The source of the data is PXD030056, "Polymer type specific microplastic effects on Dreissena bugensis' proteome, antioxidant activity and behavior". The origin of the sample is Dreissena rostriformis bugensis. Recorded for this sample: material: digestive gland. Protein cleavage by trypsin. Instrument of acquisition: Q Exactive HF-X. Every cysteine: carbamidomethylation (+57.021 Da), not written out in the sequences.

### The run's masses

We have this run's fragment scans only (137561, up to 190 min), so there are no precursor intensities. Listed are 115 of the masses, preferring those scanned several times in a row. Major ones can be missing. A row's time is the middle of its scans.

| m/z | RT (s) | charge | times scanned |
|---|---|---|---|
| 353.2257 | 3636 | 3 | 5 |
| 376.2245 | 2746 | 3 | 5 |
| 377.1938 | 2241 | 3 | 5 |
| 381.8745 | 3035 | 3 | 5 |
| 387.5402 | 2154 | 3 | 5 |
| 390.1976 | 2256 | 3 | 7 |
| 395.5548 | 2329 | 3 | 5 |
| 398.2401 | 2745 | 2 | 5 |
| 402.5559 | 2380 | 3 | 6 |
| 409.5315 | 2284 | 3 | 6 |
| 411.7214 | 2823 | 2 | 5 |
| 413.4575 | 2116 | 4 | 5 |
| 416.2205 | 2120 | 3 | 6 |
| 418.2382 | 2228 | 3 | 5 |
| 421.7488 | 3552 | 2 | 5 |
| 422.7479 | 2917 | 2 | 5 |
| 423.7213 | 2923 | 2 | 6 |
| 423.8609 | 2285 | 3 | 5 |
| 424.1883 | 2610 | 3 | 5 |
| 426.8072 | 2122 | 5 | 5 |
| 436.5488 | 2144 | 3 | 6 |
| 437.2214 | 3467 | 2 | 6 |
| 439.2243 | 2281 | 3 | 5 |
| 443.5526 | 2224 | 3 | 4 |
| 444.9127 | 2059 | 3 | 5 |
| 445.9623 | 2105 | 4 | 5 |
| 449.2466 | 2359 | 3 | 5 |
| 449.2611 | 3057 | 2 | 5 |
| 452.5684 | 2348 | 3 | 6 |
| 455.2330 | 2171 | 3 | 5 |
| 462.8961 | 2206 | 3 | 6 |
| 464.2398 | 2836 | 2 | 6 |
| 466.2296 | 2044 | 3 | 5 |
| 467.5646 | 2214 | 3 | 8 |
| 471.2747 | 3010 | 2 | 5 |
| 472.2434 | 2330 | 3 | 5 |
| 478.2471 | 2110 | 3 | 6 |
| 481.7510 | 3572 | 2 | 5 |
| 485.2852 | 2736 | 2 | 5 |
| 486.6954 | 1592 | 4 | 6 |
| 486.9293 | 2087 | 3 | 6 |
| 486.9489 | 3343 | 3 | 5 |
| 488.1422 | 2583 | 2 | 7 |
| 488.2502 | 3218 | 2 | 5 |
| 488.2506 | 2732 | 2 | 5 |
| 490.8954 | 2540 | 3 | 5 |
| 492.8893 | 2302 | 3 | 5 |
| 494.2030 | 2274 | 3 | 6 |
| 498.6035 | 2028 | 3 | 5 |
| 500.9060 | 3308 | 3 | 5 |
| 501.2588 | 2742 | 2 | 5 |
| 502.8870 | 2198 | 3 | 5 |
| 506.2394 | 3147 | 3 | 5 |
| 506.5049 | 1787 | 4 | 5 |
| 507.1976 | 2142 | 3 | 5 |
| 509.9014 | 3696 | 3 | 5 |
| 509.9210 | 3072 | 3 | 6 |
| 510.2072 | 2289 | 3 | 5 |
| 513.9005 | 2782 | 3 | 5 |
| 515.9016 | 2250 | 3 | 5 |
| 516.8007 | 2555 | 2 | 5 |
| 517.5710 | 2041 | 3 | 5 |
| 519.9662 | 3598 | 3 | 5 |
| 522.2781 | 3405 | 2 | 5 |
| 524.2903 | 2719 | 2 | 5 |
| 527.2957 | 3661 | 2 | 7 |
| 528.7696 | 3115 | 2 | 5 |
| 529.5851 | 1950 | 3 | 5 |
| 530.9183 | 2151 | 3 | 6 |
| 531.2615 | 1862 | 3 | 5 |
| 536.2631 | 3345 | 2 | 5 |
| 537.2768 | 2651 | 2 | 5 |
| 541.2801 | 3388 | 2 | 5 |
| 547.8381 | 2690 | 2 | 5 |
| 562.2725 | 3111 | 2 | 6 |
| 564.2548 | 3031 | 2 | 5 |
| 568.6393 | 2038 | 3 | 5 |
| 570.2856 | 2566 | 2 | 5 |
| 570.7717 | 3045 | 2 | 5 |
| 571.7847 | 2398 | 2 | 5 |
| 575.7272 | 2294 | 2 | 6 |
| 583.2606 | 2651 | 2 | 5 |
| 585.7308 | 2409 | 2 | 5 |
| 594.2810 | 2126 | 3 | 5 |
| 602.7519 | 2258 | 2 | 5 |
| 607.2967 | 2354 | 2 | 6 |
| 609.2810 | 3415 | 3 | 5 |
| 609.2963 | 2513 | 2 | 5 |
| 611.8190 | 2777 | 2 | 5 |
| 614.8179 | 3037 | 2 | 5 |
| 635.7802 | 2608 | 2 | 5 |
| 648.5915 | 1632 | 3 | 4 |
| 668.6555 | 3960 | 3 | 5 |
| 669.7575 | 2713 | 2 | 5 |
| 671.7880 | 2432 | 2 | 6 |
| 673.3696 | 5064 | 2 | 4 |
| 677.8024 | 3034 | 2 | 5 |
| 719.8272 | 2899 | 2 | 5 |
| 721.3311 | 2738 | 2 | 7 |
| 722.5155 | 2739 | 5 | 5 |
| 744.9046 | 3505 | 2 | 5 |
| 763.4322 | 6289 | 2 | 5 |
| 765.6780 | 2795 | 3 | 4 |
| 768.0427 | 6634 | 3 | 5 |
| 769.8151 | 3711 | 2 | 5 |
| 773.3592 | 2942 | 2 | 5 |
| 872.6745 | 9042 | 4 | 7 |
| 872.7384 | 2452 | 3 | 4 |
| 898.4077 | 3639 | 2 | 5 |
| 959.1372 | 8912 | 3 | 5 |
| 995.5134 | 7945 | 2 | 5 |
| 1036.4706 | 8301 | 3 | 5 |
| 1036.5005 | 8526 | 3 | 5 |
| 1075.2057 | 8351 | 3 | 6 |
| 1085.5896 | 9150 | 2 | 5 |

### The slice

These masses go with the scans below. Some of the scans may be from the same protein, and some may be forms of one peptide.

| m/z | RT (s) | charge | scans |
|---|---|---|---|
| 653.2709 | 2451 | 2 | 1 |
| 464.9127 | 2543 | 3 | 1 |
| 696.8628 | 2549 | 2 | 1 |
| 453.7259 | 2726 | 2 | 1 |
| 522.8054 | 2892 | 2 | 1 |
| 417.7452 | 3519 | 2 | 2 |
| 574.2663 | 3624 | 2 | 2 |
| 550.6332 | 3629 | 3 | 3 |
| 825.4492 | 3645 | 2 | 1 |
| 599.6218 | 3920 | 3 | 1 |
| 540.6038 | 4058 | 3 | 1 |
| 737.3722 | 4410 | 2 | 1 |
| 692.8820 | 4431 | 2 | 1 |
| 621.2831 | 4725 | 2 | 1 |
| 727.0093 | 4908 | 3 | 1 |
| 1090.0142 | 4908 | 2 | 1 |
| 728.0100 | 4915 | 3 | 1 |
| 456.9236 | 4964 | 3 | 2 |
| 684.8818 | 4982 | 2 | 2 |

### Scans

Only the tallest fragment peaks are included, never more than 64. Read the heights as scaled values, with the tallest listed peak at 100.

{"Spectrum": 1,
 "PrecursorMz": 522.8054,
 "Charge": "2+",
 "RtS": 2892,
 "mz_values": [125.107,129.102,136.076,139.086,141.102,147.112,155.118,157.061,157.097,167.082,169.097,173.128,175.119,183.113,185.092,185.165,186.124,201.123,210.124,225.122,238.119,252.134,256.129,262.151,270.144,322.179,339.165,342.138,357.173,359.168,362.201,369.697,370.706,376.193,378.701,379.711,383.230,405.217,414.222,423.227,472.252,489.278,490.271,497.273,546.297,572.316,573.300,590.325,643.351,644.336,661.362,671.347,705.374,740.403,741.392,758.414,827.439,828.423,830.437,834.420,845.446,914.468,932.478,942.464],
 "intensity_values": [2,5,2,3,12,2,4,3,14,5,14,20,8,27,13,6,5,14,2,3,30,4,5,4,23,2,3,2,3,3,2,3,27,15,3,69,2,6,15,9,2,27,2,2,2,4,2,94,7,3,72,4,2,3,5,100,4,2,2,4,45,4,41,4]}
Identified fragments: no ion series assigned
Potential peptides: unidentified

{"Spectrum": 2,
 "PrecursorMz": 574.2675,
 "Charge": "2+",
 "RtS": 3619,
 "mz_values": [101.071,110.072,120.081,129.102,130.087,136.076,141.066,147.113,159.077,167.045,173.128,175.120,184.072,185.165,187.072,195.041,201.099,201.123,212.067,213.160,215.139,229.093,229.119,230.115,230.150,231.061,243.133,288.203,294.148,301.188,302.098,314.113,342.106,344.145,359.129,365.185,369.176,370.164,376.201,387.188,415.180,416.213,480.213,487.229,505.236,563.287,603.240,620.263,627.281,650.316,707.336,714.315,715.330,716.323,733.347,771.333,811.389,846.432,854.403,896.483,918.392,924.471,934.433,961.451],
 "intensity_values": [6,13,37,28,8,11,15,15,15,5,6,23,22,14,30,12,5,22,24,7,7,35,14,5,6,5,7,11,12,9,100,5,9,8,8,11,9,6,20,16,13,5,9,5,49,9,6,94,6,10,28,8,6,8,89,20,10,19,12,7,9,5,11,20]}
Identified fragments: y1 175.12, y4 505.24, y5 620.26, y6 733.35, y7 846.43, y8 961.45, b2 187.07, b3 302.10, b4 415.18, y4-H2O 487.23, y5-NH3 603.24, y6-NH3 716.32, a2 159.08, a4 387.19, internal DL-CO 201.12, internal DL 229.12, internal DD 231.06, internal DDL 344.15
Potential peptides:
#1 ADDLLDESNR (confidence 0.99)
From: Uncharacterized protein (DPMN_074712, A0A9D4BEA1, Dreissena polymorpha)

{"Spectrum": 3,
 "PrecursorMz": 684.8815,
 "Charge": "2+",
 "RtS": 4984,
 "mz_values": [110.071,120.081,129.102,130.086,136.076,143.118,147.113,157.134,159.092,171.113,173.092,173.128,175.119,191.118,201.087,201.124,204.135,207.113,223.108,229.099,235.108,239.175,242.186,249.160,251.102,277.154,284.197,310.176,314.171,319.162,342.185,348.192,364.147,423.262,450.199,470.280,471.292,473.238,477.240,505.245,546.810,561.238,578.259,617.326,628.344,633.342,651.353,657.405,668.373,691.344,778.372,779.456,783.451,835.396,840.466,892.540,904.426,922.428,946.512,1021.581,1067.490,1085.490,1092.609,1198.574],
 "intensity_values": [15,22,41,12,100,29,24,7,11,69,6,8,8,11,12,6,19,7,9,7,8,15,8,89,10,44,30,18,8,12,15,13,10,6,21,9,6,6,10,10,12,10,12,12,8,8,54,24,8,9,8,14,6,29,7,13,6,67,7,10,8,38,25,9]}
Identified fragments: y1 147.11, y2 310.18, y3 423.26, y5 651.35, y6 779.46, y7 892.54, y8 1021.58, y9 1092.61, y9++ 546.81, y10++ 628.34, b2 277.15, b3 348.19, b4 477.24, b8 946.51, y1-H2O 129.10, y1-NH3 130.09, a2 249.16, internal AEL 314.17, internal PML 342.19, internal LKPM 470.28, internal PMLY 505.25, imm(Y) 136.08
Potential peptides:
#1 LYAELKPMLYK (confidence 0.99)
From: Beta-galactosidase (DPMN_117301, A0A9D4KPL6, Dreissena polymorpha)

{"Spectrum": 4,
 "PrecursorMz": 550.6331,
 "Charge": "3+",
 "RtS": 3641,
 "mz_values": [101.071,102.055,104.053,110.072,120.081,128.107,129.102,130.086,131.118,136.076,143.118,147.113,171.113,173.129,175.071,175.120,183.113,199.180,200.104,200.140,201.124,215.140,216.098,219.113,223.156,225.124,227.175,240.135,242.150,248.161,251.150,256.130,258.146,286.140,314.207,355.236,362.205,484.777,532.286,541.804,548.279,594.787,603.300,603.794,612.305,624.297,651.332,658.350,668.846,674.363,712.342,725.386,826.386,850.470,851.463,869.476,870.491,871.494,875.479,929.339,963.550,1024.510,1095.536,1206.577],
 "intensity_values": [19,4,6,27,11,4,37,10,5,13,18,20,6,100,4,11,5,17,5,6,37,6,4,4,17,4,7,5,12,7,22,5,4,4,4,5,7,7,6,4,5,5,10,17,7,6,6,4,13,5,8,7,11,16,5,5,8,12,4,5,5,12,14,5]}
Identified fragments: y1 147.11, y3 362.21, y5 624.30, y9 1024.51, y10 1095.54, y10++ 548.28, y11++ 612.31, y12++ 668.85, y13++ 725.39, b2 201.12, b3 314.21, y1-H2O 129.10, y1-NH3 130.09, y2-NH3 258.15, y11-NH3 1206.58, y11-H2O++ 603.30, y11-NH3++ 603.79, b2-H2O 183.11, a2 173.13, internal IL-CO 199.18, internal QA 200.10, internal TN 216.10, internal IL 227.18, internal LQ 242.15, internal ILQ 355.24, imm(Q) 101.07, imm(F) 120.08
Potential peptides:
#1 TVILQAGTNKFDSQK (confidence 0.99)
From: Uncharacterized protein (DPMN_074712, A0A9D4BEA1, Dreissena polymorpha)

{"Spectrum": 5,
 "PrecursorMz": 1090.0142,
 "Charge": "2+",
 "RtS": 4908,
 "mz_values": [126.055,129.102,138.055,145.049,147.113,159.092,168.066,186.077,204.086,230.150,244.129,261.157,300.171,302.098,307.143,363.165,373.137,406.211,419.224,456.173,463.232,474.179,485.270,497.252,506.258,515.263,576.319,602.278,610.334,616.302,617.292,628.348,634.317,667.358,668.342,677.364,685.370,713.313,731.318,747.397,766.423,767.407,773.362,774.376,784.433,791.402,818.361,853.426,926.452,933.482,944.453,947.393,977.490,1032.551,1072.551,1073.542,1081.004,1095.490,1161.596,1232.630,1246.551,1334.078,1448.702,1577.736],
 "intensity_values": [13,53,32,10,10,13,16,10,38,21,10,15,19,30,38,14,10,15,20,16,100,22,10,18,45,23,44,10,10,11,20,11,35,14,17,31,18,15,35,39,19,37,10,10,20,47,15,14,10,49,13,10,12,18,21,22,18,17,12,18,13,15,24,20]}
Identified fragments: y1 147.11, y2 261.16, y4 419.22, y5 506.26, y6 634.32, y7 747.40, y8 933.48, y9 1032.55, y10 1161.60, y11 1232.63, y13 1448.70, y14 1577.74, y15++ 853.43, b3 302.10, b4 373.14, b5 474.18, b6 602.28, b7 731.32, b8 818.36, b9 947.39, b12 1246.55, b14++ 773.36, y1-H2O 129.10, y2-NH3 244.13, y6-H2O 616.30, y6-NH3 617.29, b5-H2O 456.17, b7-H2O 713.31, precursor-H2O++ 1081.00, internal TK 230.15, internal WL 300.17, internal WLQS 515.26, imm(W) 159.09
Potential peptides:
#1 ADDATKESEAEVWLQSGTNK (confidence 0.99)
From: Uncharacterized protein (DPMN_074712, A0A9D4BEA1, Dreissena polymorpha)

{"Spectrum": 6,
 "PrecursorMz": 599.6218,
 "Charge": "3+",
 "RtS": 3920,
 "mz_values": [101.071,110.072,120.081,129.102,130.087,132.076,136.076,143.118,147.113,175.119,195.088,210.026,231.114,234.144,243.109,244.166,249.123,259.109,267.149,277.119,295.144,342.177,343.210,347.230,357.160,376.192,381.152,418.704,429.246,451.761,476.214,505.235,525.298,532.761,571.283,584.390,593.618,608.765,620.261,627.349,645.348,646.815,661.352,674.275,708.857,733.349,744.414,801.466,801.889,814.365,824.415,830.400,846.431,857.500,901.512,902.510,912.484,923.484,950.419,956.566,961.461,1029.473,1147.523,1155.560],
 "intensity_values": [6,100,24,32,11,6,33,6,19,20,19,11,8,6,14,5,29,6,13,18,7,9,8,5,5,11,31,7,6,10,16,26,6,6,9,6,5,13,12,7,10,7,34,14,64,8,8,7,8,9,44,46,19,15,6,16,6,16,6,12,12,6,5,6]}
Relative to scan 2, the neutral mass is about 649.32 Da heavier. Shared peaks include scan 2's y1, y4, y5, y6, y7 and y8.
Identified fragments: y1 175.12, y3 376.19, y4 505.24, y5 620.26, y6 733.35, y7 846.43, y8 961.46, y10 1147.52, y12++ 708.86, y14++ 801.89, y15++ 830.40, b2 195.09, b4 381.15, b8++ 418.70, b9++ 476.21, b10++ 532.76, b12++ 646.82, precursor-H2O+++ 593.62, imm(H) 110.07
Potential peptides:
#1 HGADIRADDLLDESNR (confidence 0.99)
From: Uncharacterized protein (DPMN_074712, A0A9D4BEA1, Dreissena polymorpha)

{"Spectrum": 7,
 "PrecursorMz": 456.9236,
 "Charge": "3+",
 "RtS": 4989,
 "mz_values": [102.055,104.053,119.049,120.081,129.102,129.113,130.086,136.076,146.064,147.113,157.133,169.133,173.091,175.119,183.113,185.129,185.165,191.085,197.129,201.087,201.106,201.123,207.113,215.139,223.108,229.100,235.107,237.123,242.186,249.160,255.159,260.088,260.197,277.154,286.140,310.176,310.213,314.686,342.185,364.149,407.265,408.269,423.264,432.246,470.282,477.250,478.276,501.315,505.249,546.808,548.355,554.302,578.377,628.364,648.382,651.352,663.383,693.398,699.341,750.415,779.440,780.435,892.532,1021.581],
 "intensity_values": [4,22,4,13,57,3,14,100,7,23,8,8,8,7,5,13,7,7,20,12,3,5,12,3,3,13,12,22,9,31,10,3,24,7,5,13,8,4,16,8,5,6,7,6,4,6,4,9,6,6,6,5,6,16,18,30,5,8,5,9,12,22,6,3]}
Same neutral mass as scan 3, in a different charge state and at about the same time. Shared peaks include scan 3's b2, y1, y2, y3, y5, y7, y8 and y9++.
Identified fragments: y1 147.11, y2 310.18, y3 423.26, y4 554.30, y5 651.35, y7 892.53, y8 1021.58, y9++ 546.81, b2 277.15, y1-H2O 129.10, y1-NH3 130.09, a2 249.16, internal PML 342.19, internal YAE 364.15, internal LKPM 470.28, internal PMLY 505.25, imm(E) 102.06, imm(M) 104.05, imm(Y) 136.08
Potential peptides:
#1 LYAELKPMLYK (confidence 0.99)
From: Beta-galactosidase (DPMN_117301, A0A9D4KPL6, Dreissena polymorpha)

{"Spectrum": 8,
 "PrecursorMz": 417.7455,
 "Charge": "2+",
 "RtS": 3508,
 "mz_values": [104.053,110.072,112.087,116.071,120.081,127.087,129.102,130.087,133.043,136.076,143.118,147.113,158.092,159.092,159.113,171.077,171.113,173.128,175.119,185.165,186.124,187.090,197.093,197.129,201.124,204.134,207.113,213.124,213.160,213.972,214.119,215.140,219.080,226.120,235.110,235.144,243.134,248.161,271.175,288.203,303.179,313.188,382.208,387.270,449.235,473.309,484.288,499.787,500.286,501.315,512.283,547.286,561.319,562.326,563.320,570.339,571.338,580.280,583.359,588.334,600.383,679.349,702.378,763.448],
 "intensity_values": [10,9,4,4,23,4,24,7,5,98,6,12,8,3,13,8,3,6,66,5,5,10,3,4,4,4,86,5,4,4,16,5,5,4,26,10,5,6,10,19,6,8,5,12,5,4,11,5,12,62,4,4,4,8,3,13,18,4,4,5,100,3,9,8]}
Identified fragments: y1 175.12, y2 288.20, y3 387.27, y4 501.32, y5 600.38, y6 763.45, b2 235.11, b5 547.29, y1-NH3 158.09, y2-NH3 271.18, y4-NH3 484.29, y5-NH3 583.36, a2 207.11, internal VI-CO 185.17, internal VN-CO 186.12, internal VI 213.16, internal VN 214.12, internal VNV 313.19, imm(R-NH3) 112.09, imm(Y) 136.08
Potential peptides:
#1 AYVNVIR (confidence 0.95)
From: Beta-galactosidase (DPMN_117301, A0A9D4KPL6, Dreissena polymorpha)

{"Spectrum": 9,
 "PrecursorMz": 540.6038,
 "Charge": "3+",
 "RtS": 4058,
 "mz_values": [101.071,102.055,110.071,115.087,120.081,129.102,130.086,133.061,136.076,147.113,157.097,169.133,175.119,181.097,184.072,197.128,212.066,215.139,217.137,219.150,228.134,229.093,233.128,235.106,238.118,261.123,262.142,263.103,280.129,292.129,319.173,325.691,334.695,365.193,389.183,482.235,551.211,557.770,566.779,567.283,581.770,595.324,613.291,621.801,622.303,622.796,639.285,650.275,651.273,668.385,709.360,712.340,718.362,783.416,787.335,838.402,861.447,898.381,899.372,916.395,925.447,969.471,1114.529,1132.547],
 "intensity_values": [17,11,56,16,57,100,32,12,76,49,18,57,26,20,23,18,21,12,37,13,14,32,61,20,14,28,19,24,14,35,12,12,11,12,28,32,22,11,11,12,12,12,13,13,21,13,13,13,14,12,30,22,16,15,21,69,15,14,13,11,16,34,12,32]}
Identified fragments: y1 147.11, y5 668.39, y5++ 334.70, y6 783.42, y8 1132.55, y8++ 566.78, y10++ 712.34, b2 197.13, y1-H2O 129.10, y1-NH3 130.09, y5-H2O++ 325.69, y8-H2O++ 557.77, y9-H2O++ 621.80, a2 169.13, internal PYQ 389.18, imm(Q) 101.07, imm(H) 110.07, imm(Y) 136.08, y8++ iso1 567.28
Potential peptides:
#1 VPYQYWDDRLHK (confidence 0.99)
From: Beta-galactosidase (DPMN_117301, A0A9D4KPL6, Dreissena polymorpha)

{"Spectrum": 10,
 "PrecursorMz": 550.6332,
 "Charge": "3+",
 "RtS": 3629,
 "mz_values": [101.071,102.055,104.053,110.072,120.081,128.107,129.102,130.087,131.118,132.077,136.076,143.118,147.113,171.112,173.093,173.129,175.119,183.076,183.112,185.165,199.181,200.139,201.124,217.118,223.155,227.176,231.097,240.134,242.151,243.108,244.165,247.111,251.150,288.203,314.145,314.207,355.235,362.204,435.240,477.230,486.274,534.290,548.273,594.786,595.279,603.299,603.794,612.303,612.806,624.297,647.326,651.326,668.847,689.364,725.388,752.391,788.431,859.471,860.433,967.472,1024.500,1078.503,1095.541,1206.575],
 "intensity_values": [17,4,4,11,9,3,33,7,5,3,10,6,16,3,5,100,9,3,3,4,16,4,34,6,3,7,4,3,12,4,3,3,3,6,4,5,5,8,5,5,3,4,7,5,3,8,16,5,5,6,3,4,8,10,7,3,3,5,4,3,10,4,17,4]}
The same precursor as scan 4 and at about the same time. Shared peaks include that scan's y3, y5, y9, y10, y10++, y11++, y12++ and y13++.
Identified fragments: y1 147.11, y3 362.20, y4 477.23, y5 624.30, y6 752.39, y8 967.47, y9 1024.50, y10 1095.54, y10++ 548.27, y11++ 612.30, y12++ 668.85, y13++ 725.39, b2 201.12, b3 314.21, y1-H2O 129.10, y1-NH3 130.09, y3-NH3++ 173.09, y10-NH3 1078.50, y11-NH3 1206.58, y11-H2O++ 603.30, y11-NH3++ 603.79, b2-H2O 183.11, a2 173.13, internal IL-CO 199.18, internal IL 227.18, internal LQ 242.15, internal ILQ 355.24, imm(Q) 101.07, imm(F) 120.08, y11++ iso1 612.81
Potential peptides:
#1 TVILQAGTNKFDSQK (confidence 0.99)
From: Uncharacterized protein (DPMN_074712, A0A9D4BEA1, Dreissena polymorpha)

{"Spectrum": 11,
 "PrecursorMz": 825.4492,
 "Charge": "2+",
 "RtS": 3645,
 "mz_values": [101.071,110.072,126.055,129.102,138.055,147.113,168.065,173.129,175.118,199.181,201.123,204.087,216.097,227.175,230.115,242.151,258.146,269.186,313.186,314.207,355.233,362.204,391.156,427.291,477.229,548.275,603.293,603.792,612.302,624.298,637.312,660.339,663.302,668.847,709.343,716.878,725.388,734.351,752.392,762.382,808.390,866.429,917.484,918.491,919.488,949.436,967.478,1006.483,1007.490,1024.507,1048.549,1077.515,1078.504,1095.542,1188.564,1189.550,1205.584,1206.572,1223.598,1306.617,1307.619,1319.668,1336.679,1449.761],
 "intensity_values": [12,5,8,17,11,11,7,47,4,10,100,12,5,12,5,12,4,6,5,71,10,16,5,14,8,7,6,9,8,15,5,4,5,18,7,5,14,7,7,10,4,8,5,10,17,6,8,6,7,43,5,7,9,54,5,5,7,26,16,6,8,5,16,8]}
Same neutral mass as scan 10, at another charge and at about the same time. Recurring here: that scan's y6, y8, y9, y10, y10++, y11++, y12++ and y13++.
Identified fragments: y1 147.11, y3 362.20, y4 477.23, y5 624.30, y6 752.39, y7 866.43, y8 967.48, y9 1024.51, y10 1095.54, y10++ 548.28, y11 1223.60, y11++ 612.30, y12 1336.68, y12++ 668.85, y13 1449.76, y13++ 725.39, b2 201.12, b3 314.21, b4 427.29, y1-H2O 129.10, y2-NH3 258.15, y10-NH3 1078.50, y11-H2O 1205.58, y11-NH3 1206.57, y11-H2O++ 603.29, y11-NH3++ 603.79, y12-NH3 1319.67, y12-NH3++ 660.34, y13-NH3++ 716.88, a2 173.13, internal IL-CO 199.18, internal TN 216.10, internal IL 227.18, internal AGT 230.12, internal LQ 242.15, internal LQA 313.19, internal ILQ 355.23, imm(Q) 101.07
Potential peptides:
#1 TVILQAGTNKFDSQK (confidence 0.99)
From: Uncharacterized protein (DPMN_074712, A0A9D4BEA1, Dreissena polymorpha)

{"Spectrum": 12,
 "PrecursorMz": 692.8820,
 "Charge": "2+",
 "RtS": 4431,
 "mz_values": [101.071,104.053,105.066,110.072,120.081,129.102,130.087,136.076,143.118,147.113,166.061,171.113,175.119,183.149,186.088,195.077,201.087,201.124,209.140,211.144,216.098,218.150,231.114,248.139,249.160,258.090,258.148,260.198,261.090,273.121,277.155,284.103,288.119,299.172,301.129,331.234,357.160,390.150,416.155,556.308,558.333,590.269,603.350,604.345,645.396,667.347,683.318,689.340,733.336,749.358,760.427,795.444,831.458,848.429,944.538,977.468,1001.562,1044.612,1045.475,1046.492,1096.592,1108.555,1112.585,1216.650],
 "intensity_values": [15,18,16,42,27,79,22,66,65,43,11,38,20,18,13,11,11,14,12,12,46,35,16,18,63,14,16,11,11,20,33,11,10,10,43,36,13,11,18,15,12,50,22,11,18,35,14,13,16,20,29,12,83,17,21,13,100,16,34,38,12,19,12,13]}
Relative to scan 7, the neutral mass is about 16.00 Da heavier. Recurring here: that scan's b2 and y1. Shifted by that mass: that scan's y5 to 667.35.
Identified fragments: y1 147.11, y5 667.35, y6 795.44, b2 277.16, y1-H2O 129.10, y1-NH3 130.09, y5-CH4SO 603.35, y9-CH4SO 1044.61, a2 249.16, imm(M) 104.05, imm(Y) 136.08
Potential peptides:
#1 LYAELKPM[+15.9949]LYK (confidence 0.90)
From: Beta-galactosidase (DPMN_117301, A0A9D4KPL6, Dreissena polymorpha)

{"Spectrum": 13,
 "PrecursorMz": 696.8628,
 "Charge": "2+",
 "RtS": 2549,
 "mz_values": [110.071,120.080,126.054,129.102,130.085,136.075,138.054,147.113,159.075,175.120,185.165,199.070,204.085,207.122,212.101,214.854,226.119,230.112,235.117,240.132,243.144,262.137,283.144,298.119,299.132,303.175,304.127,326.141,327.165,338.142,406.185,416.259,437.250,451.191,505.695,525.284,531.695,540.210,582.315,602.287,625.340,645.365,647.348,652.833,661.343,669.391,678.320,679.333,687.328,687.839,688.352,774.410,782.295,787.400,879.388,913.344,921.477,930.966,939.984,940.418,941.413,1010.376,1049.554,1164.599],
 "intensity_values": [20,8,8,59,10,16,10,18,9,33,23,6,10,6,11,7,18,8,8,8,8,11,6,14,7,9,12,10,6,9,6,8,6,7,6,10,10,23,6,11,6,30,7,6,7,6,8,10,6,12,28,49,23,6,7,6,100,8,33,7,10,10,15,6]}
Identified fragments: y1 175.12, y4 416.26, y6 645.37, y7 774.41, y8 921.48, y9 1049.55, y9++ 525.28, y10++ 582.32, y12++ 661.34, b3 230.11, y12-NH3++ 652.83, b3-H2O 212.10, b4-H2O 326.14, b6-NH3 602.29, precursor-NH3++ 688.35, imm(F) 120.08
Potential peptides:
#1 AGTNKFETQAGIR (confidence 0.99)
From: Uncharacterized protein (DPMN_074712, A0A9D4BEA1, Dreissena polymorpha)

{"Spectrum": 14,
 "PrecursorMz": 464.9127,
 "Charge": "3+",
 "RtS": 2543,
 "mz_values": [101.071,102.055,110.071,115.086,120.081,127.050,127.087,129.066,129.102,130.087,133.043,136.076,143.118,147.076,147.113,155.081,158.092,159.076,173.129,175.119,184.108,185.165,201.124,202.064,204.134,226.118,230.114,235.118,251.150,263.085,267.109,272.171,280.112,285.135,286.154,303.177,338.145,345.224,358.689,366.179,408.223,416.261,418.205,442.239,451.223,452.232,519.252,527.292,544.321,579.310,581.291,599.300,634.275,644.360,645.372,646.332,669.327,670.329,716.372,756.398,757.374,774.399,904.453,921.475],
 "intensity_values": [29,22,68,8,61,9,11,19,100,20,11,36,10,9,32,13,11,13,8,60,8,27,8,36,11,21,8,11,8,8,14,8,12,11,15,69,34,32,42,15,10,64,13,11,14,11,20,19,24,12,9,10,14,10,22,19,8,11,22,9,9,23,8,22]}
Same neutral mass as scan 13, at another charge and at about the same time. The peaks in common include that scan's b3, y1, y4, y6 and y8.
Identified fragments: y1 175.12, y3 345.22, y4 416.26, y5 544.32, y6 645.37, y8 921.48, b2 129.07, b3 230.11, y1-NH3 158.09, y5-NH3 527.29, y7-H2O 756.40, y7-NH3 757.37, y8-NH3 904.45, y8-H2O++ 452.23, a2 101.07, imm(E) 102.06, imm(F) 120.08
Potential peptides:
#1 AGTNKFETQAGIR (confidence 0.99)
From: Uncharacterized protein (DPMN_074712, A0A9D4BEA1, Dreissena polymorpha)

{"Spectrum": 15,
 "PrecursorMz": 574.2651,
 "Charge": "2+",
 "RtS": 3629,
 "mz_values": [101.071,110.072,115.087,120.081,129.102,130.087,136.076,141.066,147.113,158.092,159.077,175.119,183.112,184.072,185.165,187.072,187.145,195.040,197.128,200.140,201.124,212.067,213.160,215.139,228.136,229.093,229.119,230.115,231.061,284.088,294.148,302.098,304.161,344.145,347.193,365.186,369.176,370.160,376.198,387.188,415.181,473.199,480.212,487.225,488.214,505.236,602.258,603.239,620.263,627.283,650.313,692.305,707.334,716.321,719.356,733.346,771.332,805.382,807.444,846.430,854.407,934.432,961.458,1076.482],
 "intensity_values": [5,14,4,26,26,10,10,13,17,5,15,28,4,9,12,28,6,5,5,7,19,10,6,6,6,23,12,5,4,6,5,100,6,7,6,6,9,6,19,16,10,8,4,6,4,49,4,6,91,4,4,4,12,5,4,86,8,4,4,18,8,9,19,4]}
Same precursor as scan 2 and at about the same time. The peaks in common include scan 2's b3, b4, y1, y4, y5, y6, y7 and y8.
Identified fragments: y1 175.12, y3 376.20, y4 505.24, y5 620.26, y6 733.35, y7 846.43, y8 961.46, y9 1076.48, b2 187.07, b3 302.10, b4 415.18, y1-NH3 158.09, y4-H2O 487.23, y4-NH3 488.21, y5-H2O 602.26, y5-NH3 603.24, y6-NH3 716.32, b3-H2O 284.09, a2 159.08, a4 387.19, internal DL-CO 201.12, internal DL 229.12, internal DD 231.06, internal DDL 344.15
Potential peptides:
#1 ADDLLDESNR (confidence 0.99)
From: Uncharacterized protein (DPMN_074712, A0A9D4BEA1, Dreissena polymorpha)

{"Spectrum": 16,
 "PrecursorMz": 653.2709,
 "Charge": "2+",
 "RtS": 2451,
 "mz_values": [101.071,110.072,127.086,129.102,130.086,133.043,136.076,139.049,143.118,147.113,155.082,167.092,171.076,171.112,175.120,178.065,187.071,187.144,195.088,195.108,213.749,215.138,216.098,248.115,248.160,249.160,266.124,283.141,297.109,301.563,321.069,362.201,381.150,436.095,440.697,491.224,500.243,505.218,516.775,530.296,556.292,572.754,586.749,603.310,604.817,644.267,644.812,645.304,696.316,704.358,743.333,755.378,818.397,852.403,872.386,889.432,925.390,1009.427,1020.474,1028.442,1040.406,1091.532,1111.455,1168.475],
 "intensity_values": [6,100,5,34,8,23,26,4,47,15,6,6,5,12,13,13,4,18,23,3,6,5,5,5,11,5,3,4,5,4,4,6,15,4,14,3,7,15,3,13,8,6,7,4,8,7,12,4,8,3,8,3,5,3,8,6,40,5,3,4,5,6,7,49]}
Identified fragments: y2 297.11, y7 925.39, y8 1040.41, y9 1111.46, y10 1168.48, b2 195.09, b3 266.12, b4 381.15, b8++ 440.70, b9 1009.43, b9++ 505.22, b10++ 586.75, b3-H2O 248.12, a2 167.09, precursor-H2O++ 644.27, internal AD 187.07, internal DIRD 500.24, imm(H) 110.07, imm(Y) 136.08
Potential peptides:
#1 HGADIRDDEYD (confidence 0.99)
From: Uncharacterized protein (DPMN_074712, A0A9D4BEA1, Dreissena polymorpha)

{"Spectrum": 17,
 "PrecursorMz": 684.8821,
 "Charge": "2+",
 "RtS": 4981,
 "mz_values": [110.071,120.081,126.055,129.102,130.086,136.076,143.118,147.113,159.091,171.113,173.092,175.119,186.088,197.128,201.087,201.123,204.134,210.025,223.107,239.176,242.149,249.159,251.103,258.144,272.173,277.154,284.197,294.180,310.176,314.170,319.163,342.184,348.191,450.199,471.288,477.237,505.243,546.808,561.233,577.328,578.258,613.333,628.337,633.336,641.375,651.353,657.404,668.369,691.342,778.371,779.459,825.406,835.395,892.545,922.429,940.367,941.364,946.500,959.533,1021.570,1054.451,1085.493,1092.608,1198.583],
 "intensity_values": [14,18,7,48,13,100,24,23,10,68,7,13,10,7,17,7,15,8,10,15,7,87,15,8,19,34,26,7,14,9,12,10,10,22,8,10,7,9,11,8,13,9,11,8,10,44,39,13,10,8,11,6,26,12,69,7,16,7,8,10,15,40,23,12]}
Same neutral mass as scan 7, at another charge and at about the same time. Shared peaks include scan 7's b2, y1, y2, y5, y7, y8 and y9++.
Identified fragments: y1 147.11, y2 310.18, y5 651.35, y6 779.46, y7 892.55, y8 1021.57, y9 1092.61, y9++ 546.81, y10++ 628.34, b2 277.15, b3 348.19, b4 477.24, b8 946.50, y1-H2O 129.10, y1-NH3 130.09, a2 249.16, internal AEL 314.17, internal PML 342.18, imm(Y) 136.08
Potential peptides:
#1 LYAELKPMLYK (confidence 0.99)
From: Beta-galactosidase (DPMN_117301, A0A9D4KPL6, Dreissena polymorpha)

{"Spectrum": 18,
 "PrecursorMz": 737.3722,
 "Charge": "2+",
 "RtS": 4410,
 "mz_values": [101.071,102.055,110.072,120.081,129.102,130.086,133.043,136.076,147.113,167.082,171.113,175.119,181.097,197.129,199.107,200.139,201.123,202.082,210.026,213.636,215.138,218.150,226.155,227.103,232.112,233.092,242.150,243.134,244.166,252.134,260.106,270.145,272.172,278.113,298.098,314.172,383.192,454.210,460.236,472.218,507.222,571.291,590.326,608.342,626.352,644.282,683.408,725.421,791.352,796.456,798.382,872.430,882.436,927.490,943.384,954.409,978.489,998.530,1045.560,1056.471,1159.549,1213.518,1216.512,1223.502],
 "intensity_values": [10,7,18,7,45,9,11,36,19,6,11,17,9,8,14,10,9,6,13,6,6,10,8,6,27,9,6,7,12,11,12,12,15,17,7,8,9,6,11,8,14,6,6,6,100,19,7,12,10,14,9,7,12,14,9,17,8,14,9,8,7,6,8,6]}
Identified fragments: y1 147.11, y2 244.17, y6 626.35, y7 725.42, y8 796.46, y9 927.49, y10 998.53, b2 278.11, y1-H2O 129.10, y1-NH3 130.09, y2-H2O 226.16, y6-H2O 608.34, b2-H2O 260.11, internal PTA-H2O 252.13, internal PTA 270.15, internal PPST 383.19, internal PTAMAV 571.29, imm(Y) 136.08
Potential peptides:
#1 YNPTAMAVPPSTPK (confidence 0.99)
From: Beta-galactosidase (DPMN_117301, A0A9D4KPL6, Dreissena polymorpha)
Likely interfering peptide: KALEALGAQDGTVYFHCEAK, 3+, precursor 736.70. Ions: b2 200.14, y2 218.15, y4 507.22, y5 644.28, b7 683.41, y6 791.35, y7 954.41

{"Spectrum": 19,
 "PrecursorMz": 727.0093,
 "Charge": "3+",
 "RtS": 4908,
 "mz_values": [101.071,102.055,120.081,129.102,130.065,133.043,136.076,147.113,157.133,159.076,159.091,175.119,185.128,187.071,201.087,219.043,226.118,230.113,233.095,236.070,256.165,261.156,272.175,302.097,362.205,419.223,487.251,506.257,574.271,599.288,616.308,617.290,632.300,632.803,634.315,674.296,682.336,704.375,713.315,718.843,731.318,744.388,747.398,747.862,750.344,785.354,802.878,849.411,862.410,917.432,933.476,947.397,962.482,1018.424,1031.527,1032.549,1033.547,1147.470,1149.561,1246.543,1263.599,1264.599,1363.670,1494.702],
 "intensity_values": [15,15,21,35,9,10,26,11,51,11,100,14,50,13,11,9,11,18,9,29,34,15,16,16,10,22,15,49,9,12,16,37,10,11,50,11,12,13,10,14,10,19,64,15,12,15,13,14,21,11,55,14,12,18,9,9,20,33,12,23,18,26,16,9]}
Same neutral mass as scan 5, at another charge and at about the same time. The peaks in common include scan 5's y1, y2, y4, y5, y6, y7, y8 and y9.
Identified fragments: y1 147.11, y2 261.16, y3 362.21, y4 419.22, y5 506.26, y6 634.32, y7 747.40, y8 933.48, y9 1032.55, b2 187.07, b3 302.10, b7 731.32, b9 947.40, b10 1018.42, b11 1147.47, b12 1246.54, y1-H2O 129.10, y6-H2O 616.31, y6-NH3 617.29, b7-H2O 713.32, a2 159.08, internal EA 201.09, imm(Q) 101.07, imm(E) 102.06, imm(W) 159.09
Potential peptides:
#1 ADDATKESEAEVWLQSGTNK (confidence 0.99)
From: Uncharacterized protein (DPMN_074712, A0A9D4BEA1, Dreissena polymorpha)
Likely interfering peptide: ALAAQTQMVDDGSGKTEIWR, 3+, precursor 726.35. Ions: y1 175.12, b2 185.13, b3 256.17, y5 704.38, y9 1033.55, y11 1263.60

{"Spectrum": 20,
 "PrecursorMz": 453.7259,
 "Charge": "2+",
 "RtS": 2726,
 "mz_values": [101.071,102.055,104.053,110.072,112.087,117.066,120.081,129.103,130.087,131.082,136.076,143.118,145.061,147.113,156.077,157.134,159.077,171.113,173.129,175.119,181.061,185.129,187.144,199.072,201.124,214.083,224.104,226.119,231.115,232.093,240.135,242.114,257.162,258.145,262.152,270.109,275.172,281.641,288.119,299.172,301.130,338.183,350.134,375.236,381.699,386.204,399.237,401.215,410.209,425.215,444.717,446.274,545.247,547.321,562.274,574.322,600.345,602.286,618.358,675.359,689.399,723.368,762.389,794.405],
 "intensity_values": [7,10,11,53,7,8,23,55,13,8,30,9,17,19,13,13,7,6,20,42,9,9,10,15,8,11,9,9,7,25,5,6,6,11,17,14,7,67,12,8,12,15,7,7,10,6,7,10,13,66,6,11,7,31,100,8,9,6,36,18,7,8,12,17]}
Identified fragments: y1 175.12, y2 262.15, y3 425.22, y4 562.27, y4++ 281.64, y5 675.36, y5++ 338.18, y6 762.39, y6++ 381.70, y7++ 410.21, b2 145.06, b3 232.09, y4-NH3 545.25, b3-H2O 214.08, a2 117.07, precursor-H2O++ 444.72, internal SI-CO 173.13, internal SI 201.12, internal GSI-H2O 240.14, internal GSI 258.15, internal HY 301.13, imm(H) 110.07, imm(R-NH3) 112.09, imm(Y) 136.08
Potential peptides:
#1 SGSIHYSR (confidence 0.99)
From: Beta-galactosidase (DPMN_117301, A0A9D4KPL6, Dreissena polymorpha)

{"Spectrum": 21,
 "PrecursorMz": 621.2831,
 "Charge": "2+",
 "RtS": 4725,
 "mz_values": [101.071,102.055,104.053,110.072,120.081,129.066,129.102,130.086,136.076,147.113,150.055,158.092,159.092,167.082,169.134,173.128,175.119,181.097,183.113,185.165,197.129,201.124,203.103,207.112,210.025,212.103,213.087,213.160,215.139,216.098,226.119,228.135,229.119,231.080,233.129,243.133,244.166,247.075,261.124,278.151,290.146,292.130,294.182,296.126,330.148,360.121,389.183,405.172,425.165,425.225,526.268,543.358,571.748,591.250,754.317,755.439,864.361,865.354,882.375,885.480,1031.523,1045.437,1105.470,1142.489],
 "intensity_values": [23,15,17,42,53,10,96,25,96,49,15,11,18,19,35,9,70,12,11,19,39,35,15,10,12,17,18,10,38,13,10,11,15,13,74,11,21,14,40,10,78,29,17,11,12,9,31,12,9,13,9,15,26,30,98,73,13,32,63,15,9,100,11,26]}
Relative to scan 9, this peptide measures about 378.24 Da lighter. Shared peaks include that scan's b2. Moved by the same mass: scan 9's y5 to 290.15 (y2 here), y6 to 405.17 (y3 here), y8 to 754.32 (y5 here).
Identified fragments: y1 175.12, y2 290.15, y3 405.17, y4 591.25, y4++ 296.13, y5 754.32, y6 882.38, y7 1045.44, y8 1142.49, y8++ 571.75, b2 197.13, y1-NH3 158.09, y6-H2O 864.36, y6-NH3 865.35, a2 169.13, internal PY-CO 233.13, internal PY 261.12, internal YQ 292.13, internal PYQ 389.18, imm(Q) 101.07, imm(Y) 136.08, imm(W) 159.09
Potential peptides:
#1 VPYQYWDDR (confidence 0.99)
From: Beta-galactosidase (DPMN_117301, A0A9D4KPL6, Dreissena polymorpha)

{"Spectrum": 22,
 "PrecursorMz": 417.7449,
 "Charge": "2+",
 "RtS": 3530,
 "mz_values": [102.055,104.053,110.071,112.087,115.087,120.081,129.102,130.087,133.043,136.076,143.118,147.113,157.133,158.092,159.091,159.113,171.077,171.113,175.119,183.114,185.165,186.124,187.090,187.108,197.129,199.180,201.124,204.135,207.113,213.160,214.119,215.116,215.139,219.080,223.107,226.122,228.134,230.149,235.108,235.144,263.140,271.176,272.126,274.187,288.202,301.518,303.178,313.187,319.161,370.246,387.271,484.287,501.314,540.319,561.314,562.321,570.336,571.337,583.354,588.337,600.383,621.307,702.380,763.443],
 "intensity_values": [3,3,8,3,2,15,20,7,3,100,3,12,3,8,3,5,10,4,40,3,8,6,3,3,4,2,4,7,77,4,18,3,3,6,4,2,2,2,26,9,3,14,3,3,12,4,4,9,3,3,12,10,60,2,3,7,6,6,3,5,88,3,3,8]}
Same precursor as scan 8 and at about the same time. The peaks in common include scan 8's b2, y1, y2, y3, y4, y5 and y6.
Identified fragments: y1 175.12, y2 288.20, y3 387.27, y4 501.31, y5 600.38, y6 763.44, b2 235.11, y1-NH3 158.09, y2-NH3 271.18, y3-NH3 370.25, y4-NH3 484.29, y5-NH3 583.35, a2 207.11, internal VI-CO 185.17, internal VN-CO 186.12, internal VI 213.16, internal VN 214.12, internal YV-CO 235.14, internal YV 263.14, internal VNV 313.19, imm(R-NH3) 112.09, imm(Y) 136.08
Potential peptides:
#1 AYVNVIR (confidence 0.98)
From: Beta-galactosidase (DPMN_117301, A0A9D4KPL6, Dreissena polymorpha)

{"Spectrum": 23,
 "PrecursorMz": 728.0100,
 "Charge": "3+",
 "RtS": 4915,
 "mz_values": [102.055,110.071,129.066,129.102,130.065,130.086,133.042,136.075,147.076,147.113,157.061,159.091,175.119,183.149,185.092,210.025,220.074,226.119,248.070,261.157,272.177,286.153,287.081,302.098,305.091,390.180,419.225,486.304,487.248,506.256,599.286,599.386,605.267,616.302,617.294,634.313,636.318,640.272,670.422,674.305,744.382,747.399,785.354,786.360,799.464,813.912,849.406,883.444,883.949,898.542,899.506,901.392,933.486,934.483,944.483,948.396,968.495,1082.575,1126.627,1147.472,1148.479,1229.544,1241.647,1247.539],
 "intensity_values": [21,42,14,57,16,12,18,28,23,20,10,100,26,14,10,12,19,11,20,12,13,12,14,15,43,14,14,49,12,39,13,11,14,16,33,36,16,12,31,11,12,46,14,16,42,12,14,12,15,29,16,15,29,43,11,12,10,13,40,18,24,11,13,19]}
Identified fragments: y1 147.11, y2 261.16, y4 419.23, y5 506.26, y6 634.31, y7 747.40, y8 933.49, b3 302.10, b11 1147.47, y1-H2O 129.10, y1-NH3 130.09, y6-H2O 616.30, y6-NH3 617.29, imm(E) 102.06, imm(W) 159.09, y8 iso1 934.48, b11 iso1 1148.48
Potential peptides:
#1 ADDATKESEAEVWLQSGTNK selected as M+3 (confidence 0.90)
From: Uncharacterized protein (DPMN_074712, A0A9D4BEA1, Dreissena polymorpha)

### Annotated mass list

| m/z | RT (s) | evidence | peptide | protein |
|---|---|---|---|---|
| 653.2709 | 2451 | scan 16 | HGADIRDDEYD | Uncharacterized protein (A0A9D4BEA1) |
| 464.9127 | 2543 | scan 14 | AGTNKFETQAGIR | Uncharacterized protein (A0A9D4BEA1) |
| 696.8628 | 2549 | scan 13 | AGTNKFETQAGIR | Uncharacterized protein (A0A9D4BEA1) |
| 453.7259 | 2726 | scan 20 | SGSIHYSR | Beta-galactosidase (A0A9D4KPL6) |
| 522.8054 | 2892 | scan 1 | no label | - |
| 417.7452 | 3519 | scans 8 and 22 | AYVNVIR | Beta-galactosidase (A0A9D4KPL6) |
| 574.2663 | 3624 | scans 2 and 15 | ADDLLDESNR | Uncharacterized protein (A0A9D4BEA1) |
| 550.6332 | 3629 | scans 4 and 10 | TVILQAGTNKFDSQK | Uncharacterized protein (A0A9D4BEA1) |
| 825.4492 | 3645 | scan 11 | TVILQAGTNKFDSQK | Uncharacterized protein (A0A9D4BEA1) |
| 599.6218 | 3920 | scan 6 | HGADIRADDLLDESNR | Uncharacterized protein (A0A9D4BEA1) |
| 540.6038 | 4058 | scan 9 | VPYQYWDDRLHK | Beta-galactosidase (A0A9D4KPL6) |
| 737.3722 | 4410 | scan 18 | YNPTAMAVPPSTPK | Beta-galactosidase (A0A9D4KPL6) |
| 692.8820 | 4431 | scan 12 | LYAELKPM[+15.9949]LYK | Beta-galactosidase (A0A9D4KPL6) |
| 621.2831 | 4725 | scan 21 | VPYQYWDDR | Beta-galactosidase (A0A9D4KPL6) |
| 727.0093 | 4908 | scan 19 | ADDATKESEAEVWLQSGTNK | Uncharacterized protein (A0A9D4BEA1) |
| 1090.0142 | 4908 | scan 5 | ADDATKESEAEVWLQSGTNK | Uncharacterized protein (A0A9D4BEA1) |
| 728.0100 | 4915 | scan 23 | ADDATKESEAEVWLQSGTNK selected as M+3 | Uncharacterized protein (A0A9D4BEA1) |
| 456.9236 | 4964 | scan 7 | LYAELKPMLYK | Beta-galactosidase (A0A9D4KPL6) |
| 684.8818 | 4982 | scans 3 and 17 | LYAELKPMLYK | Beta-galactosidase (A0A9D4KPL6) |

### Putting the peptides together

- Scans 2, 4, 5, 6, 10, 11, 13, 14, 15, 16, 19 and 23: 6 peptides of Uncharacterized protein (DPMN_074712, A0A9D4BEA1, Dreissena polymorpha). These scans cover residues 9-39, 95-114, 248-258 and 269-281 of its 403 residues.
- Scans 3, 7, 8, 9, 12, 17, 18, 20, 21 and 22: 6 peptides of Beta-galactosidase (DPMN_117301, A0A9D4KPL6, Dreissena polymorpha). These scans cover residues 51-70, 164-174, 356-369 and 434-440 of its 665 residues.